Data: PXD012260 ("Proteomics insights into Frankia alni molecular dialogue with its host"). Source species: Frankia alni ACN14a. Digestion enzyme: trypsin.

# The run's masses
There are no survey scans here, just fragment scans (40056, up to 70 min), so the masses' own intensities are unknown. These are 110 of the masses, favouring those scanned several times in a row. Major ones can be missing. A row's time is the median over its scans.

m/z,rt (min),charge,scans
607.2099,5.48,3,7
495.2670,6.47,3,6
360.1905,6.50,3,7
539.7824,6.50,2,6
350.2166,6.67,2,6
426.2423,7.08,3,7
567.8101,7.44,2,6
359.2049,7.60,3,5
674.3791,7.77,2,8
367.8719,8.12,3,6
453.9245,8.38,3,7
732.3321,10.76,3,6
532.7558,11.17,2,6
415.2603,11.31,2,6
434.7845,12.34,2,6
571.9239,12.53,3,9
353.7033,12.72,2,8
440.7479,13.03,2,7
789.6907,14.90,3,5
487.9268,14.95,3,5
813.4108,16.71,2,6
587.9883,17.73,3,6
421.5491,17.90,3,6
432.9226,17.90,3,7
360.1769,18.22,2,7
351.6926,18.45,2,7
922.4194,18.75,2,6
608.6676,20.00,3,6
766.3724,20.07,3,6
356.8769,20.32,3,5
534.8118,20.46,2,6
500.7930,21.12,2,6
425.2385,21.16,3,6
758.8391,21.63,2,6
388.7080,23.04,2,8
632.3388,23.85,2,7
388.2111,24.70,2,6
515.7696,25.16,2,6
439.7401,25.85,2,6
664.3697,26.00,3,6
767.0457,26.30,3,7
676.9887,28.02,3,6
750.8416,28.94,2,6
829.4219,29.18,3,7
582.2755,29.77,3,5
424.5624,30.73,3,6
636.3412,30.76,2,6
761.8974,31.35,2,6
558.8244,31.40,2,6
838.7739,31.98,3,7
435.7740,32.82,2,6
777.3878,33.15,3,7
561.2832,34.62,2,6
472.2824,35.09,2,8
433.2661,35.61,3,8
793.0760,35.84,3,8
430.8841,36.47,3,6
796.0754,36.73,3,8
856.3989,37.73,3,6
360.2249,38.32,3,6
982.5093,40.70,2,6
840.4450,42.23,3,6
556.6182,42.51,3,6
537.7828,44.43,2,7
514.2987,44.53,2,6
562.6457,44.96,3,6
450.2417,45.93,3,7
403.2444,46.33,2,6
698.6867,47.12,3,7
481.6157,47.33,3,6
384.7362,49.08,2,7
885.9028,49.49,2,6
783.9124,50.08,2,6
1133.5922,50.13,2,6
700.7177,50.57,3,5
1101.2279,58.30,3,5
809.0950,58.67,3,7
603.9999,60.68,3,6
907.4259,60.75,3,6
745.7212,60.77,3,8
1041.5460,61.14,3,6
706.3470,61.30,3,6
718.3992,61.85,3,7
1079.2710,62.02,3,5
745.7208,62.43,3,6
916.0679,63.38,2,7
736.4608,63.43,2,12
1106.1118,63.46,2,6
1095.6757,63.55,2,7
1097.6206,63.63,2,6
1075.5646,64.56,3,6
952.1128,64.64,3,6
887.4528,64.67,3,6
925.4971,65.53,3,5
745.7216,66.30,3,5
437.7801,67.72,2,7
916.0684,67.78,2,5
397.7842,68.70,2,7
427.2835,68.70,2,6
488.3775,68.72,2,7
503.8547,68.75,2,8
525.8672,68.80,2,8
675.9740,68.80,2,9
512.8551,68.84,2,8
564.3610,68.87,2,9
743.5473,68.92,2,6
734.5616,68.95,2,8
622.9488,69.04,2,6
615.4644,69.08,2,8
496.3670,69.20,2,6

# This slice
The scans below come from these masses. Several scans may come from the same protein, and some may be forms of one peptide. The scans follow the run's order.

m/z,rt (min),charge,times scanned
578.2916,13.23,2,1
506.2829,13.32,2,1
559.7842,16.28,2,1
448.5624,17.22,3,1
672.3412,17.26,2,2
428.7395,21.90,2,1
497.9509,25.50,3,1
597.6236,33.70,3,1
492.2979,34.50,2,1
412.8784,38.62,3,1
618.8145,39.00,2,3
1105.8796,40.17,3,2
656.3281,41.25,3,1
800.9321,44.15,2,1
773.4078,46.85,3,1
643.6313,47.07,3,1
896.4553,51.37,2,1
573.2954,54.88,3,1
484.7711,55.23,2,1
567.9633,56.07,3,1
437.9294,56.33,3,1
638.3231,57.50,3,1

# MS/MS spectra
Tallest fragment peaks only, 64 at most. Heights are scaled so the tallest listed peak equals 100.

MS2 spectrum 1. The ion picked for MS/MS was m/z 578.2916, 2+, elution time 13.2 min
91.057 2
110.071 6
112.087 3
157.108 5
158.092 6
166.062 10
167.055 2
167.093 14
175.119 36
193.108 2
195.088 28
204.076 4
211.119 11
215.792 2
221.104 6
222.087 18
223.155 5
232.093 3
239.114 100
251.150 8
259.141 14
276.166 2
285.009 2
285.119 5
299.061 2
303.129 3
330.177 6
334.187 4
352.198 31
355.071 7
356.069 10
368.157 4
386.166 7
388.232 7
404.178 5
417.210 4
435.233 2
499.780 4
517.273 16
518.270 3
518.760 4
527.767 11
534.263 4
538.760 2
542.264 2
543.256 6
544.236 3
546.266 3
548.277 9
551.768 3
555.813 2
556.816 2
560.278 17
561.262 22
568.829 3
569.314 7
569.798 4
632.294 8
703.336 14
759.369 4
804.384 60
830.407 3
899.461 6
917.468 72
Peak assignments:
- y1, 175.119
- y4, 388.232
- y5, 517.273
- y5^2, 259.141
- y6, 632.294
- y7, 703.336
- y8, 804.384
- y9, 917.468
- y10^2, 527.767
- b2, 239.114
- b3, 352.198
- y1-H2O, 157.108
- y1-NH3, 158.092
- y9-H2O, 899.461
- y10-H2O^2, 518.760
- b2-H2O, 221.104
- b3-H2O, 334.187
- b4-H2O, 435.233
- a2, 211.119
- HL-CO internal, 223.155
- HL internal, 251.150
- imm H, 110.071
- imm R-NH3, 112.087
Peptide: THLTADEAAAR - very strong, 99%

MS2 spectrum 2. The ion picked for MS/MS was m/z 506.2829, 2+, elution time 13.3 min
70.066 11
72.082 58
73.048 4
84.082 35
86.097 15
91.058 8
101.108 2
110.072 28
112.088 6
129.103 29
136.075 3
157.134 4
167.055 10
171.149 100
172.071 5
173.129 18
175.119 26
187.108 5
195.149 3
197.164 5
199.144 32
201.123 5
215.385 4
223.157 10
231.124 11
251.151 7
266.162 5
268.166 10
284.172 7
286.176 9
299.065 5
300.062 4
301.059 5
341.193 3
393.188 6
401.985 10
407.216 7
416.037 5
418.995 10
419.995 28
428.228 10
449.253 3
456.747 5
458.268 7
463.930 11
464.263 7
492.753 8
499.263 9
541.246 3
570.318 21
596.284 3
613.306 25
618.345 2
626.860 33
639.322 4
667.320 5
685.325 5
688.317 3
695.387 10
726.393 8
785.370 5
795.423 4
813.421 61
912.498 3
Peak assignments:
- y2, 284.172
- y3, 341.193
- y4, 428.228
- y5, 499.263
- y6, 613.306
- y7, 726.393
- y8, 813.421
- y8^2, 407.216
- y9, 912.498
- y9^2, 456.747
- b2, 199.144
- b3, 286.176
- y1-H2O, 129.103
- y2-H2O, 266.162
- y6-NH3, 596.284
- b3-H2O, 268.166
- a2, 171.149
- SI-CO internal, 173.129
- VS internal, 187.108
- SI internal, 201.123
- imm V, 72.082
- imm K-NH3, 84.082
- imm L/I, 86.097
- imm K, 101.108
- imm H, 110.072
Peptide: VVSINASGHK - very strong, 99%

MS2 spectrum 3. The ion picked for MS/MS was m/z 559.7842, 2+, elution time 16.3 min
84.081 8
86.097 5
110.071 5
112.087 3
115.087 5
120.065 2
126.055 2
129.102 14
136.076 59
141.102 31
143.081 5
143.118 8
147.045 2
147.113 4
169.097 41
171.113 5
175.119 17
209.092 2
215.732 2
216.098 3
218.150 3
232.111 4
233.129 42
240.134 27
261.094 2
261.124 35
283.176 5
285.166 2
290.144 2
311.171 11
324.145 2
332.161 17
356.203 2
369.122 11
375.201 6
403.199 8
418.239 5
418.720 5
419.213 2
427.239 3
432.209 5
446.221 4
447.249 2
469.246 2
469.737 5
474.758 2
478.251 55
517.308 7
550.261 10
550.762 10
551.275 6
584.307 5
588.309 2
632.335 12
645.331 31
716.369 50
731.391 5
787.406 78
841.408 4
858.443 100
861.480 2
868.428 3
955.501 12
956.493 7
Peak assignments:
- y1, 120.065
- y4, 432.209
- y5, 588.309
- y6, 645.331
- y7, 716.369
- y8, 787.406
- y9, 858.443
- y10, 955.501
- y10^2, 478.251
- b2, 261.124
- b3, 332.161
- b4, 403.199
- y2-H2O, 216.098
- y10-H2O^2, 469.246
- y10-NH3^2, 469.737
- b9-NH3, 868.428
- a2, 233.129
- a4, 375.201
- precursor-NH3^2, 551.275
- AA-CO internal, 115.087
- PA-CO internal, 141.102
- AA internal, 143.081
- PA internal, 169.097
- PAA internal, 240.134
- AGR internal, 285.166
- PAAA internal, 311.171
- AAGR internal, 356.203
- imm R-NH3, 112.087
- imm Y, 136.076
Peptide: YPAAAGRPTNT - very strong, 99%

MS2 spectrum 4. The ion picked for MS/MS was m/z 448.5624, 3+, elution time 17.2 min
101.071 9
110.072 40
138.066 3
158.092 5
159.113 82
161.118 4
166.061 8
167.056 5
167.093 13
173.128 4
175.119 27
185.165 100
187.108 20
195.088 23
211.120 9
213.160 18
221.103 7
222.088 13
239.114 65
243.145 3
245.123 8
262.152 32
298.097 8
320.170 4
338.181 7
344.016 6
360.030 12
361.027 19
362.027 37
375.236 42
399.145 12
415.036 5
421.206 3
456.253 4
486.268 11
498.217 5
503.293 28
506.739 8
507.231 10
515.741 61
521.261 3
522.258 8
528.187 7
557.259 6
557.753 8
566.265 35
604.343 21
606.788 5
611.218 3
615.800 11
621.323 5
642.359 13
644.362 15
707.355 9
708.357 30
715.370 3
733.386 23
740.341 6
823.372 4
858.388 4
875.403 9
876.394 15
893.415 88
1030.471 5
Peak assignments:
- y1, 175.119
- y2, 262.152
- y3, 375.236
- y4, 503.293
- y5, 604.343
- y6, 733.386
- y7, 893.415
- y8, 1030.471
- y8^2, 515.741
- y9^2, 566.265
- y10^2, 615.800
- b2, 213.160
- b6, 740.341
- y1-NH3, 158.092
- y2-NH3, 245.123
- y4-NH3, 486.268
- y4-H2O^2, 243.145
- y6-H2O, 715.370
- y7-H2O, 875.403
- y7-NH3, 876.394
- y8-H2O^2, 506.739
- y8-NH3^2, 507.231
- y9-H2O^2, 557.259
- y9-NH3^2, 557.753
- y10-H2O^2, 606.788
- b7-H2O, 823.372
- a2, 185.165
- TH-CO internal, 211.120
- TH-H2O internal, 221.103
- TH internal, 239.114
- HC(cam) internal, 298.097
- VTH-H2O internal, 320.170
- VTH internal, 338.181
- THC(cam) internal, 399.145
- VTHC(cam) internal, 498.217
- THC(cam)E internal, 528.187
- imm Q, 101.071
- imm H, 110.072
Peptide: LVTHC(cam)ETQLSR - very strong, 99%

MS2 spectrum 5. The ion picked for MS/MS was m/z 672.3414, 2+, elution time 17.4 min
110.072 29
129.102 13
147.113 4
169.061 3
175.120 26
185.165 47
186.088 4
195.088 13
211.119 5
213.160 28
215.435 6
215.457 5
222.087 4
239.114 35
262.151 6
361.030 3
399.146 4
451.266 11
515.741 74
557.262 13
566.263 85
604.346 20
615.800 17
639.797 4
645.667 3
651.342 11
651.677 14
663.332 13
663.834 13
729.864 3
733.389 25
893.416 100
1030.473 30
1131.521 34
The same neutral mass as scan 4, at another charge and at about the same time. Recurring here: that scan's y2, y5, y6, y7, y8, y8^2, y9^2 and y10^2.
Peak assignments:
- y1, 175.120
- y2, 262.151
- y5, 604.346
- y6, 733.389
- y7, 893.416
- y8, 1030.473
- y8^2, 515.741
- y9, 1131.521
- y9^2, 566.263
- y10^2, 615.800
- b2, 213.160
- b4, 451.266
- y9-H2O^2, 557.262
- a2, 185.165
- precursor-H2O^2, 663.332
- precursor-NH3^2, 663.834
- TH-CO internal, 211.119
- TH internal, 239.114
- THC(cam) internal, 399.146
- imm H, 110.072
Peptide: LVTHC(cam)ETQLSR - very strong, 99%

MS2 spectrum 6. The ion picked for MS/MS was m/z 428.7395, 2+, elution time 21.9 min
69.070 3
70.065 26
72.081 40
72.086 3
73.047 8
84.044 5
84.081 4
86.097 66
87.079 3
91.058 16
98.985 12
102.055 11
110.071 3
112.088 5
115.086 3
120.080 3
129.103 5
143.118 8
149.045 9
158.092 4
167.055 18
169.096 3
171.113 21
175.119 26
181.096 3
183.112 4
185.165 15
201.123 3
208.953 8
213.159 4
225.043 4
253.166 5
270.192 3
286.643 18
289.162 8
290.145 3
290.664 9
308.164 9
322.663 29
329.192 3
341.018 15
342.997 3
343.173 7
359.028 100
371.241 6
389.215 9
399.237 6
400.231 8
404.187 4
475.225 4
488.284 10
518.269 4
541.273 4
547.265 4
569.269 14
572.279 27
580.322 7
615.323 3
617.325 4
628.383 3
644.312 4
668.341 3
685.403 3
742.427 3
Peak assignments:
- y1, 175.119
- y3, 329.192
- y4, 400.231
- y5, 547.265
- y6, 644.312
- y6^2, 322.663
- b2, 213.159
- y1-NH3, 158.092
- y6-CH4SO, 580.322
- y6-CH4SO^2, 290.664
- a2, 185.165
- imm P, 70.065
- imm V, 72.081
- imm L/I, 86.097
- imm R-NH3, 112.088
Peptide: LVPM(ox)APGR - strong, 85%

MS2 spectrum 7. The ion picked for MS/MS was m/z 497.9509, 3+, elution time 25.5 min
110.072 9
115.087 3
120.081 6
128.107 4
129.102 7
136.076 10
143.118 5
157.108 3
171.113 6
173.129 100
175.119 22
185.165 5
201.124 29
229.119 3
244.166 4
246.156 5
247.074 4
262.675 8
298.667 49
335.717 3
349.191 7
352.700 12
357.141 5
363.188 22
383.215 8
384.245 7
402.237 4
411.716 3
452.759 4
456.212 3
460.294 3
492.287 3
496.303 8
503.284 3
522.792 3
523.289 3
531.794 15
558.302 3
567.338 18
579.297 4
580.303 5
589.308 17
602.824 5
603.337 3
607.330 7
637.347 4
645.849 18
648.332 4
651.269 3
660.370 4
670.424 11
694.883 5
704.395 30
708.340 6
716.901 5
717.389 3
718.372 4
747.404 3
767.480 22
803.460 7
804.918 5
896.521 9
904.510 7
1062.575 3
Peak assignments:
- y1, 175.119
- y4, 460.294
- y6, 670.424
- y6^2, 335.717
- y7, 767.480
- y7^2, 384.245
- y8, 896.521
- b2^2, 157.108
- b5^2, 298.667
- b6^2, 363.188
- b7^2, 411.716
- b11^2, 602.824
- b5-NH3, 579.297
- b6-NH3, 708.340
- b10-H2O^2, 558.302
Peptide: RRPADEPPLTALR - very strong, 99%
Further peaks fit a co-eluting peptide: TVIDGTTVHALHAR, 3+, precursor 497.61. Ions: b2 201.124, y2 246.156, y3 383.215, y5 567.338, y6 704.395, y7 803.460, y8 904.510, y10 1062.575

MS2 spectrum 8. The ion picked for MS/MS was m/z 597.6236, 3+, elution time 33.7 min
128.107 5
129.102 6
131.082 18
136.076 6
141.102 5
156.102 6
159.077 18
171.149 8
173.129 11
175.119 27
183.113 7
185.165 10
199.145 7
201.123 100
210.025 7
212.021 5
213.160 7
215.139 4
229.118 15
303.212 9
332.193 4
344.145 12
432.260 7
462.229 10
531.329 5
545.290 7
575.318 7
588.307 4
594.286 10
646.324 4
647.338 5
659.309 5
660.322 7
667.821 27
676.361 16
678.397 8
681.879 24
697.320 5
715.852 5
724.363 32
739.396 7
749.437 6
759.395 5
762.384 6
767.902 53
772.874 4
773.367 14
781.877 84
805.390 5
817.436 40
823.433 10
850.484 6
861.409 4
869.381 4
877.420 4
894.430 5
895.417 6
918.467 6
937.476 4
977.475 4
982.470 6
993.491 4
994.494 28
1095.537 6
Peak assignments:
- y1, 175.119
- y5, 660.322
- y9^2, 594.286
- y10^2, 667.821
- y11^2, 724.363
- y12^2, 781.877
- b2, 229.118
- b3, 344.145
- y10-NH3^2, 659.309
- y11-NH3^2, 715.852
- y12-H2O^2, 772.874
- y12-NH3^2, 773.367
- a2, 201.123
- imm Y, 136.076
Peptide: DIDLFNRQEGQHYR - strong, 90%
Further peaks fit a co-eluting peptide: SAVGDGREGITAFVEKR, 3+, precursor 597.98. Ions: b2 159.077, y2 303.212, y3 432.260, y4 531.329, y5 678.397, y7 850.484

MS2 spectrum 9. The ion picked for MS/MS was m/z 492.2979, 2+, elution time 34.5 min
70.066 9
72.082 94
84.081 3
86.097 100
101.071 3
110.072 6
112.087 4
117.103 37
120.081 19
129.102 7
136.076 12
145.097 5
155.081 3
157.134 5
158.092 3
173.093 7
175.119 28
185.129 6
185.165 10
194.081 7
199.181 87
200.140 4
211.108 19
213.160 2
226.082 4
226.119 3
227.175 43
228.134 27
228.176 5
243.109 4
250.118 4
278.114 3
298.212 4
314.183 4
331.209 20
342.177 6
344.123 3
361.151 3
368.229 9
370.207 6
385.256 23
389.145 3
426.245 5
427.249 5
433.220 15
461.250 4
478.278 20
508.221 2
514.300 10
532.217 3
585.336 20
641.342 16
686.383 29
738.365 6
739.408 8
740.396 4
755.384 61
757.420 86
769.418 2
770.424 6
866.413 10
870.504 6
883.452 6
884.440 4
Peak assignments:
- y1, 175.119
- y3, 385.256
- y4, 514.300
- y5, 585.336
- y6, 686.383
- y7, 757.420
- y8, 870.504
- b2, 227.175
- b3, 298.212
- y1-NH3, 158.092
- y3-NH3, 368.229
- y7-H2O, 739.408
- y7-NH3, 740.396
- y7-H2O^2, 370.207
- a2, 199.181
- AT-CO internal, 145.097
- AT-H2O internal, 155.081
- LA-CO internal, 157.134
- AT internal, 173.093
- LA internal, 185.129
- imm P, 70.066
- imm L/I, 86.097
- imm R-NH3, 112.087
Peptide: LLATAEPLR - very strong, 99%
Further peaks fit a co-eluting peptide: VQNYFGVR, 2+, precursor 491.76. Ions: b2 228.134, y3 331.209, b3 342.177, y4 478.278, y5 641.342, y6 755.384

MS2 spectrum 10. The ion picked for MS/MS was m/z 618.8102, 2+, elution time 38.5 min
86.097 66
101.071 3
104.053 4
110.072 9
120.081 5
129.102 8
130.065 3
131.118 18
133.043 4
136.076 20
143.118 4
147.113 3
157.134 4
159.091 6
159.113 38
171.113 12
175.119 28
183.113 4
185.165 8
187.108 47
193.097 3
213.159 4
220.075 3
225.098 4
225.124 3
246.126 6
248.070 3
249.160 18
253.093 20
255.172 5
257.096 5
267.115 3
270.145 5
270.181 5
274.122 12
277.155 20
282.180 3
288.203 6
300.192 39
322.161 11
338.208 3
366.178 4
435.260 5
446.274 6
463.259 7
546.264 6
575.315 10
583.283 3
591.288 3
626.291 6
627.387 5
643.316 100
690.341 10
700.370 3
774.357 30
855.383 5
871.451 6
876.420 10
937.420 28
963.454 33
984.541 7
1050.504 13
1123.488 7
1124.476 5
Peak assignments:
- y1, 175.119
- y2, 288.203
- y5, 627.387
- y7, 871.451
- y8, 984.541
- b2, 253.093
- b3, 366.178
- a2, 225.098
- imm L/I, 86.097
- imm H, 110.072
Peptide: DHLEDLPEIR - strong, 85%

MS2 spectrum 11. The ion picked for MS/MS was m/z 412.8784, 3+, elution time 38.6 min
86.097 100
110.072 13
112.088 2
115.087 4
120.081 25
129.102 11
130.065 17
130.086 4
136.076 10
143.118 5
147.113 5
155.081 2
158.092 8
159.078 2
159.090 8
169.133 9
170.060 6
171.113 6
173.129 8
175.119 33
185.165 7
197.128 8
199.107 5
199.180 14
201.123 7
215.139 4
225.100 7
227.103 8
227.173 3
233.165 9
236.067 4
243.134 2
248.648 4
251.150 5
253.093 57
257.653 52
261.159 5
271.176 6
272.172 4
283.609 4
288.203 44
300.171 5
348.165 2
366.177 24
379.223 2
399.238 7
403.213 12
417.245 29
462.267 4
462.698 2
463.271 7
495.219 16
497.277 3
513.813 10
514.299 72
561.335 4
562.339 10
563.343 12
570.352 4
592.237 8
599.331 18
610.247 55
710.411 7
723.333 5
Same neutral mass as scan 10, at another charge and at about the same time. Recurring here: that scan's b2, b3, y1 and y2.
Peak assignments:
- y1, 175.119
- y2, 288.203
- y3, 417.245
- y4, 514.299
- y4^2, 257.653
- b2, 253.093
- b3, 366.177
- b4, 495.219
- b5, 610.247
- b6, 723.333
- y1-NH3, 158.092
- y2-NH3, 271.176
- y3-H2O, 399.238
- y4-NH3, 497.277
- y4-H2O^2, 248.648
- b3-H2O, 348.165
- b5-H2O, 592.237
- a2, 225.100
- PE-CO internal, 199.107
- LE-CO internal, 215.139
- PE internal, 227.103
- LE internal, 243.134
- HL internal, 251.150
- imm L/I, 86.097
- imm H, 110.072
- imm R-NH3, 112.088
Peptide: DHLEDLPEIR - very strong, 99%

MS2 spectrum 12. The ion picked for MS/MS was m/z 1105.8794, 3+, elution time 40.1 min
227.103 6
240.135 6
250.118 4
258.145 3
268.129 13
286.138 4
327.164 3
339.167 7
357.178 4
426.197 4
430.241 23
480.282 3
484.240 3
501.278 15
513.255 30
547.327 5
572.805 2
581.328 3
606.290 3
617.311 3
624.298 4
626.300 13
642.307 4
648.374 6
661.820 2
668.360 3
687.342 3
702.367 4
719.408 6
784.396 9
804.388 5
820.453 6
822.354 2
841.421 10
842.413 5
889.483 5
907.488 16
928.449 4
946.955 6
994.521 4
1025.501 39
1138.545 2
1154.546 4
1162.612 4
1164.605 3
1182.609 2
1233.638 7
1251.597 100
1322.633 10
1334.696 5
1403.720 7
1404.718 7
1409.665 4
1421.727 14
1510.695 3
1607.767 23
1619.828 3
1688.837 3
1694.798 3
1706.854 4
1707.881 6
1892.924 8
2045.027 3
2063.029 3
Peak assignments: no ion series assigned
Peptide: not identified

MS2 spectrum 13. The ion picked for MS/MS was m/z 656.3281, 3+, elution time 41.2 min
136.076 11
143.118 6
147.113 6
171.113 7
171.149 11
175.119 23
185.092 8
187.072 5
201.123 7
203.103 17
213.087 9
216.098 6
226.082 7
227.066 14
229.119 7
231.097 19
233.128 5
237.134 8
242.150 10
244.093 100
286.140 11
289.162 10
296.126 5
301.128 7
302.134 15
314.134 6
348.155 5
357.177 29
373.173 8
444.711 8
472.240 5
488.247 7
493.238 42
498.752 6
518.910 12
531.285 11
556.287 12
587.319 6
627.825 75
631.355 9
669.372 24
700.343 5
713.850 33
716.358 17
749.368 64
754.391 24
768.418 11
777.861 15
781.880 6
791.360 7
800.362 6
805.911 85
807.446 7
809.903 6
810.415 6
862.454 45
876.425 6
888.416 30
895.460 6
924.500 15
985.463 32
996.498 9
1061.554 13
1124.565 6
Peak assignments:
- y1, 175.119
- y4, 488.247
- y5, 587.319
- y6, 716.358
- y8, 888.416
- y8^2, 444.711
- y9, 985.463
- y9^2, 493.238
- y11^2, 627.825
- y13^2, 713.850
- y14^2, 749.368
- y15^2, 805.911
- y16^2, 862.454
- b2, 244.093
- b3, 357.177
- b2-H2O, 226.082
- b2-NH3, 227.066
- a2, 216.098
- PS internal, 185.092
- DL-CO internal, 201.123
- DL internal, 229.119
- QI internal, 242.150
- GDL internal, 286.140
- PSE-H2O internal, 296.126
- PSE internal, 314.134
Peptide: DQILAGDLRPGDEVPSER - strong, 90%

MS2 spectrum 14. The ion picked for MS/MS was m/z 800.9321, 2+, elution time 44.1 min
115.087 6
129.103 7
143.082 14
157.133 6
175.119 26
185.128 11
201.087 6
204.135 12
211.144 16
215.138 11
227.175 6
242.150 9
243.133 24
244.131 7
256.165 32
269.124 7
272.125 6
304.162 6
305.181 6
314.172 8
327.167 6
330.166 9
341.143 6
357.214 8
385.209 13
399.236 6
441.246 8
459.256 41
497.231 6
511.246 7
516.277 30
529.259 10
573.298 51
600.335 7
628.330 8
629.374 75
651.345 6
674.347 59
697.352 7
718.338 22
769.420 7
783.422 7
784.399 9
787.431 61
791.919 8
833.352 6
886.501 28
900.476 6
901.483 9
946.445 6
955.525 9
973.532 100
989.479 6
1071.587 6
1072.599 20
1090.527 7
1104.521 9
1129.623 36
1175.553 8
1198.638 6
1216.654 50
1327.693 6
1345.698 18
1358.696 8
Peak assignments:
- y2, 204.135
- y3, 305.181
- y5, 459.256
- y6, 516.277
- y7, 573.298
- y8, 674.347
- y9, 787.431
- y10, 886.501
- y11, 973.532
- y12, 1072.599
- y13, 1129.623
- y14, 1216.654
- y15, 1345.698
- b2, 143.082
- b3, 256.165
- b4, 385.209
- b6, 529.259
- b7, 628.330
- y1-H2O, 129.103
- y5-H2O, 441.246
- y9-H2O, 769.420
- y11-H2O, 955.525
- y14-H2O, 1198.638
- y15-H2O, 1327.693
- b6-H2O, 511.246
- b8-H2O, 697.352
- a2, 115.087
- a4, 357.214
- a7, 600.335
- precursor-H2O^2, 791.919
- AL-CO internal, 157.133
- AL internal, 185.128
- LT internal, 215.138
- LE internal, 243.133
- SGV internal, 244.131
- GGPG internal, 269.124
- ALE internal, 314.172
- LES internal, 330.166
Peptide: AALESGVSVLTGGPGTGK - very strong, 99%
Further peaks fit a co-eluting peptide: LLAEASALDPTDTER, 2+, precursor 801.40. Ions: y1 175.119, b2 227.175, y2 304.162, y6 718.338, y8 946.445, y10 1104.521, y11 1175.553

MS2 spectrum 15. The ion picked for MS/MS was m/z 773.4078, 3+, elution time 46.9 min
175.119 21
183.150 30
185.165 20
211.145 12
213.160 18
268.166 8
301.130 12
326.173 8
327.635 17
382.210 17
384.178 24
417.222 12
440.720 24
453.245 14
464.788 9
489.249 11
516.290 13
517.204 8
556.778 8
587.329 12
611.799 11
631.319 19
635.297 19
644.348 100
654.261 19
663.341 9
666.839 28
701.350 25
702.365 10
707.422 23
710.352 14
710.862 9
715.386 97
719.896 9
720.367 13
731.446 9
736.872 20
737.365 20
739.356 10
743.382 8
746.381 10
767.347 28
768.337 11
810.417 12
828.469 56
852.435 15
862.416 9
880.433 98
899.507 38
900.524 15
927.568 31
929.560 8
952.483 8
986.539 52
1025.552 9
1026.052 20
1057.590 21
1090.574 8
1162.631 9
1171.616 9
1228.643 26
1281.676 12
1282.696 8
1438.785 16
Peak assignments:
- y1, 175.119
- y3, 417.222
- y4, 516.290
- y5, 587.329
- y6, 644.348
- y7, 715.386
- y8, 828.469
- y9, 899.507
- y10, 986.539
- y12, 1171.616
- y13, 1228.643
- y15, 1438.785
- y15^2, 719.896
- b2, 301.130
- b4, 517.204
- b5, 654.261
- b5^2, 327.635
- b6, 767.347
- b6^2, 384.178
- b7, 880.433
- b7^2, 440.720
- b8^2, 489.249
- b9, 1090.574
- b11^2, 631.319
- b12^2, 666.839
- b13^2, 710.352
- b7-H2O, 862.416
- b13-H2O^2, 701.350
- b14-H2O^2, 736.872
- b14-NH3^2, 737.365
- a6, 739.356
- a7, 852.435
- LP-CO internal, 183.150
- LP internal, 211.145
- PIG internal, 268.166
- PIGN internal, 382.210
- PIGNA internal, 453.245
Peptide: HYTDHLLPIGNASALAGAVQNR - very strong, 99%

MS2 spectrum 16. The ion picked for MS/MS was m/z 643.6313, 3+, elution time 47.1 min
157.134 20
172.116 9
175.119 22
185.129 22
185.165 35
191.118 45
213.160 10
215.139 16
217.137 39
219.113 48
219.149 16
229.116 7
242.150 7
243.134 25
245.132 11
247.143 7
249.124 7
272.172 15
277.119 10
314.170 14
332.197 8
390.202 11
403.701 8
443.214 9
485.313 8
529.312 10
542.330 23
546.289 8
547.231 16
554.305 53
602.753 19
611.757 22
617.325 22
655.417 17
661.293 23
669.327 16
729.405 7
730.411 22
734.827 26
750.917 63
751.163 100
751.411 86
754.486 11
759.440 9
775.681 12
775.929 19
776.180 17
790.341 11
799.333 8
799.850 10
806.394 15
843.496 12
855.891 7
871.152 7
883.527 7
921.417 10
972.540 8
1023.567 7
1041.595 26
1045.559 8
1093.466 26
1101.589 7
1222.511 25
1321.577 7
Peak assignments:
- y1, 175.119
- y2, 272.172
- y5, 554.305
- y6, 669.327
- y7, 806.394
- y7^2, 403.701
- y8, 921.417
- y10, 1093.466
- y11, 1222.511
- y11^2, 611.757
- y12, 1321.577
- y12^2, 661.293
- y13^2, 734.827
- y15^2, 855.891
- b2, 219.113
- b3, 332.197
- y11-H2O^2, 602.753
- y14-H2O^2, 790.341
- a2, 191.118
- LEF internal, 390.202
Peptide: FALEFVEGDDHDGPQPR - very strong, 99%
Further peaks fit a co-eluting peptide: IAEELLADAAAAK, 2+, precursor 643.35. Ions: b2 185.129, b3 314.170, b4 443.214, y6 546.289, y7 617.325, y8 730.411, y9 843.496, y10 972.540

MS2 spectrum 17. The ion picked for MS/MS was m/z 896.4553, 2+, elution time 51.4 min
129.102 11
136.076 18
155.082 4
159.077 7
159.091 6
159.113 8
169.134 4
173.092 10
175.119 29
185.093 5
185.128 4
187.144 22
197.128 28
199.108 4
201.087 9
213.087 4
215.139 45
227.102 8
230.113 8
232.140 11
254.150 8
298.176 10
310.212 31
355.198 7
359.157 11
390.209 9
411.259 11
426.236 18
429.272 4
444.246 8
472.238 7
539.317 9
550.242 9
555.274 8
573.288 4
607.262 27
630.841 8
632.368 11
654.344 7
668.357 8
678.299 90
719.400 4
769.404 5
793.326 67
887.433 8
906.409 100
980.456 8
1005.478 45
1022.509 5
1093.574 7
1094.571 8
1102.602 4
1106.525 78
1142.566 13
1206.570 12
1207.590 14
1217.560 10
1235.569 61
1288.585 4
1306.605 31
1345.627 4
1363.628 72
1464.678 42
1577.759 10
Peak assignments:
- y1, 175.119
- y2, 232.140
- y4, 390.209
- y5, 550.242
- y6, 607.262
- y7, 678.299
- y8, 793.326
- y9, 906.409
- y10, 1005.478
- y11, 1106.525
- y12, 1235.569
- y13, 1306.605
- y14, 1363.628
- y15, 1464.678
- y16, 1577.759
- b2, 215.139
- b4, 429.272
- y12-H2O, 1217.560
- y13-H2O, 1288.585
- y14-H2O, 1345.627
- b2-H2O, 197.128
- b3-H2O, 310.212
- b4-H2O, 411.259
- b6-H2O, 539.317
- b7-H2O, 668.357
- b8-H2O, 769.404
- a2, 187.144
- TG internal, 159.077
- AE-CO internal, 173.092
- AE internal, 201.087
- TGA internal, 230.113
- TGAE internal, 359.157
Peptide: LTLTGAETVLDAGC(cam)GTGR - strong, 90%

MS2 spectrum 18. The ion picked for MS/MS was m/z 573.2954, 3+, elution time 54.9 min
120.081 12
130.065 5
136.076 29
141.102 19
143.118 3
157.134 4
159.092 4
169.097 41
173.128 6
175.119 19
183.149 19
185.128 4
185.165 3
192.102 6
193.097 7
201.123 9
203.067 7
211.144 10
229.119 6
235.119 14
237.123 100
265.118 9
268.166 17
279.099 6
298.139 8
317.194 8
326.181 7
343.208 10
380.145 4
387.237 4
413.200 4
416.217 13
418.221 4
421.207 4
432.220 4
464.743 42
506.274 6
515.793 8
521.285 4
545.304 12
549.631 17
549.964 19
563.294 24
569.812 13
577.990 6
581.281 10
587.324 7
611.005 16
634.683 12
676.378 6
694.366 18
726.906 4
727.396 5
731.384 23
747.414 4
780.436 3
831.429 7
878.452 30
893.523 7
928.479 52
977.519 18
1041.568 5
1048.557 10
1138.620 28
Peak assignments:
- y1, 175.119
- y3, 418.221
- y4, 581.281
- y5, 694.366
- y6, 831.429
- y6^2, 416.217
- y7, 928.479
- y7^2, 464.743
- y8, 1041.568
- y8^2, 521.285
- y9, 1138.620
- y9^2, 569.812
- b2, 265.118
- b3, 380.145
- a2, 237.123
- SL-CO internal, 173.128
- LP-CO internal, 183.149
- SL internal, 201.123
- DS internal, 203.067
- LP internal, 211.144
- PH internal, 235.119
- YD internal, 279.099
- DSLP internal, 413.200
- imm Y, 136.076
- imm W, 159.092
Peptide: TYDSLPLPHLYWGR - very strong, 99%

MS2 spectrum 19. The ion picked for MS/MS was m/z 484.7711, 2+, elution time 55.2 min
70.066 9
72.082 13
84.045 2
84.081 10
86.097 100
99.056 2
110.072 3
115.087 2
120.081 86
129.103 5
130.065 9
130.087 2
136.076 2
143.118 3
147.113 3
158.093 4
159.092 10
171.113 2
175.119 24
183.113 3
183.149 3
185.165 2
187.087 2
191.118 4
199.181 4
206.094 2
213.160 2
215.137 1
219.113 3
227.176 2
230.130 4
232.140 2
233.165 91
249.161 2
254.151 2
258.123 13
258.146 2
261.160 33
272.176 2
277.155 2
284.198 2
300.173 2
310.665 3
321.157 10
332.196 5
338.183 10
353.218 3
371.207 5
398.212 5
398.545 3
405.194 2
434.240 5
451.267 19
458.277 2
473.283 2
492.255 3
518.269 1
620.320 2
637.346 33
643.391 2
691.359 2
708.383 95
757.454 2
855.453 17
Peak assignments:
- y1, 175.119
- y2, 338.183
- y3, 451.267
- y4, 637.346
- y5, 708.383
- y6, 855.453
- b2, 261.160
- b3, 332.196
- y1-NH3, 158.093
- y2-NH3, 321.157
- y3-NH3, 434.240
- y4-NH3, 620.320
- y4-NH3^2, 310.665
- y5-NH3, 691.359
- a2, 233.165
- FA-CO internal, 191.118
- FA internal, 219.113
- AW-CO internal, 230.130
- LY-CO internal, 249.161
- AW internal, 258.123
- WL-CO internal, 272.176
- LY internal, 277.155
- WL internal, 300.173
- AWL internal, 371.207
- FAW internal, 405.194
- imm L/I, 86.097
- imm F, 120.081
- imm Y, 136.076
- imm W, 159.092
Peptide: LFAWLYR - very strong, 99%

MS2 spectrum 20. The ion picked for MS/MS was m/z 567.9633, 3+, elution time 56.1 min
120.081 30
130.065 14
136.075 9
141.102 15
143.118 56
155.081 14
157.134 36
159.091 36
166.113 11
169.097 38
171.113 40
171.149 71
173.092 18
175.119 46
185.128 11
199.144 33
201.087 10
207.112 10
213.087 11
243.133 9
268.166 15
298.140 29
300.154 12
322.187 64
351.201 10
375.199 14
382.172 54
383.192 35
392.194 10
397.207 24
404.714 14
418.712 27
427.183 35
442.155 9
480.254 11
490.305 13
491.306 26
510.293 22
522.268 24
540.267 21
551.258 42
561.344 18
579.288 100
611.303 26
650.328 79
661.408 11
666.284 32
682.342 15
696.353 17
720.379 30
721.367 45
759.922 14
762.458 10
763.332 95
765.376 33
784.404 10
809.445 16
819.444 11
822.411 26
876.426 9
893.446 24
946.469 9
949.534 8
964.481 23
Peak assignments:
- y1, 175.119
- y3, 375.199
- y4, 522.268
- y5, 579.288
- y6, 650.328
- y7, 721.367
- y8, 822.411
- y9, 893.446
- y10, 964.481
- b2, 199.144
- b8, 809.445
- y9-NH3, 876.426
- y10-H2O, 946.469
- a2, 171.149
- VPA internal, 268.166
- PAE internal, 298.140
- VPAE internal, 397.207
- PAEE internal, 427.183
- PAEEL internal, 540.267
- PAEELA internal, 611.303
- imm F, 120.081
Peptide: VVPAEELAATAAGFAER - very strong, 99%

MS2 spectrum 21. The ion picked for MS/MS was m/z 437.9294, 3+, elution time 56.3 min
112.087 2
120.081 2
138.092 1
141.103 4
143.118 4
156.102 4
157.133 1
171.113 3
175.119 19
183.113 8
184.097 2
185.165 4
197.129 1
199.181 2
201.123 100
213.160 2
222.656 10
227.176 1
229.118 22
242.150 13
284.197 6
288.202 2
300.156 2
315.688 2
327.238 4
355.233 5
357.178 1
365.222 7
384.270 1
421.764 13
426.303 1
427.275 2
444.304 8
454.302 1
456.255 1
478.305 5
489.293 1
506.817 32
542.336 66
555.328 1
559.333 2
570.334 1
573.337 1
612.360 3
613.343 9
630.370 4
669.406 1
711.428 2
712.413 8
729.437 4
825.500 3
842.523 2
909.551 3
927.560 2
Peak assignments:
- y1, 175.119
- y3, 444.304
- y3^2, 222.656
- y4, 559.333
- y5, 630.370
- y5^2, 315.688
- y6, 729.437
- y6^2, 365.222
- y7, 842.523
- y7^2, 421.764
- y8^2, 478.305
- y9^2, 506.817
- y10^2, 542.336
- b2, 229.118
- b3, 300.156
- b4, 357.178
- y3-NH3, 427.275
- y5-H2O, 612.360
- y5-NH3, 613.343
- y6-H2O, 711.428
- y6-NH3, 712.413
- y7-NH3, 825.500
- a2, 201.123
- GL-CO internal, 143.118
- GL internal, 171.113
- LV-CO internal, 185.165
- LL-CO internal, 199.181
- LV internal, 213.160
- LL internal, 227.176
- LAG internal, 242.150
- GLL internal, 284.197
- LAGL internal, 355.233
- ADLR internal, 456.255
- imm R-NH3, 112.087
Peptide: DLAGLLVADLRR - very strong, 99%

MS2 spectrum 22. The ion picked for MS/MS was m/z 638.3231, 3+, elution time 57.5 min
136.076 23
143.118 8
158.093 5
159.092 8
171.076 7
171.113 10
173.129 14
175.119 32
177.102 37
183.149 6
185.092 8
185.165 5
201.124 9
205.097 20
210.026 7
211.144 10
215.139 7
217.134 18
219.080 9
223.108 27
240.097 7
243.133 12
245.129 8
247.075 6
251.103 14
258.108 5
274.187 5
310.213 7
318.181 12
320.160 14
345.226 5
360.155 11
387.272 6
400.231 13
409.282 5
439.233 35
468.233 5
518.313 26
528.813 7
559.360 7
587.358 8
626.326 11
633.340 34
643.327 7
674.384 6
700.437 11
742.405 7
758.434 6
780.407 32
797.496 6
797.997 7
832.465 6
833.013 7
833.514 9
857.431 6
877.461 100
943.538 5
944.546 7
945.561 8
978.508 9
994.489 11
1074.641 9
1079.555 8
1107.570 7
Peak assignments:
- y1, 175.119
- y2, 274.187
- y3, 387.272
- y4, 518.313
- y5, 633.340
- y6, 780.407
- y7, 877.461
- y7^2, 439.233
- y8, 978.508
- y9, 1079.555
- b2, 205.097
- b3, 318.181
- y1-NH3, 158.093
- a2, 177.102
- IE-CO internal, 215.139
- PF-CO internal, 217.134
- DM-CO internal, 219.080
- EQ-H2O internal, 240.097
- IE internal, 243.133
- PF internal, 245.129
- DM internal, 247.075
- EQ internal, 258.108
- PFD internal, 360.155
Peptide: GFIEQGTTTTPFDMLVR - very strong, 99%
Further peaks fit a co-eluting peptide: SYFPLVVLHDVGWPAGR, 3+, precursor 638.34. Ions: b2 251.103, y4 400.231, y6 643.327, y7 742.405, y8 857.431, y9 994.489, y10 1107.570

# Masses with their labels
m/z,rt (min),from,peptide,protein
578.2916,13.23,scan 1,THLTADEAAAR,gadB
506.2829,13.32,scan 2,VVSINASGHK,gadB
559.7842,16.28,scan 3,YPAAAGRPTNT,Metal-dependent hydrolase (Q0REK0)
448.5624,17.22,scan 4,LVTHC(cam)ETQLSR,Phosphoketolase (Q0RK45)
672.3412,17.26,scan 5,LVTHC(cam)ETQLSR,Phosphoketolase (Q0RK45)
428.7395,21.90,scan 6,LVPM(ox)APGR,gadB
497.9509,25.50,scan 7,RRPADEPPLTALR,TetR-family transcriptional regulator (Q0RMV5)
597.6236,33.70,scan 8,DIDLFNRQEGQHYR,Metal-dependent hydrolase (Q0REK0)
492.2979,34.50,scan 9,LLATAEPLR,Exodeoxyribonuclease V (Q0RLV7)
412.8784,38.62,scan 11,DHLEDLPEIR,Phosphoketolase (Q0RK45)
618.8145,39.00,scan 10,DHLEDLPEIR,Phosphoketolase (Q0RK45)
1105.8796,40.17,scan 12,unassigned,-
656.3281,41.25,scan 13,DQILAGDLRPGDEVPSER,Transcriptional regulator (GntR-family) (Q0RPZ8)
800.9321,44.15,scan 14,AALESGVSVLTGGPGTGK,Exodeoxyribonuclease V (Q0RLV7)
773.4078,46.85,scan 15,HYTDHLLPIGNASALAGAVQNR,TetR-family transcriptional regulator (Q0RMV5)
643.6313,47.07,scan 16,FALEFVEGDDHDGPQPR,TetR-family transcriptional regulator (Q0RMV5)
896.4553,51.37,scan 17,LTLTGAETVLDAGC(cam)GTGR,Trans-aconitate 2-methyltransferase (Q0RKD2)
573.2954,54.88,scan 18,TYDSLPLPHLYWGR,Trans-aconitate 2-methyltransferase (Q0RKD2)
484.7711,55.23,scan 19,LFAWLYR,Metal-dependent hydrolase (Q0REK0)
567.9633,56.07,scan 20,VVPAEELAATAAGFAER,Enoyl-CoA hydratase (Q0RK90)
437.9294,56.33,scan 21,DLAGLLVADLRR,gadB
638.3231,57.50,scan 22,GFIEQGTTTTPFDMLVR,Phosphoketolase (Q0RK45)

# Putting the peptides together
- Scans 1, 2, 6 and 21: 4 peptides of Glutamate decarboxylase (gadB, Q0RTP2). These scans cover residues 182-200, 270-279 and 431-442 of its 468 residues.
- Scans 3, 8 and 19: 3 peptides of Metal-dependent hydrolase (FRAAL5475, Q0REK0). These scans cover residues 63-76, 181-187 and 270-280 of its 280 residues.
- Scans 4, 5, 10, 11 and 22: 3 peptides of Phosphoketolase (FRAAL3470, Q0RK45). These scans cover residues 739-755, 781-791 and 798-807 of its 822 residues.
- Scans 7, 15 and 16: 3 peptides of TetR-family transcriptional regulator (FRAAL2492, Q0RMV5). These scans cover residues 85-97, 116-137 and 145-161 of its 217 residues.
- Scans 9 and 14: 2 peptides of Exodeoxyribonuclease V (FRAAL2853, Q0RLV7). These scans cover residues 247-255 and 364-381 of its 805 residues.
- Scans 17 and 18: 2 peptides of Trans-aconitate 2-methyltransferase (FRAAL3382, Q0RKD2). These scans cover residues 9-22 and 28-45 of its 248 residues.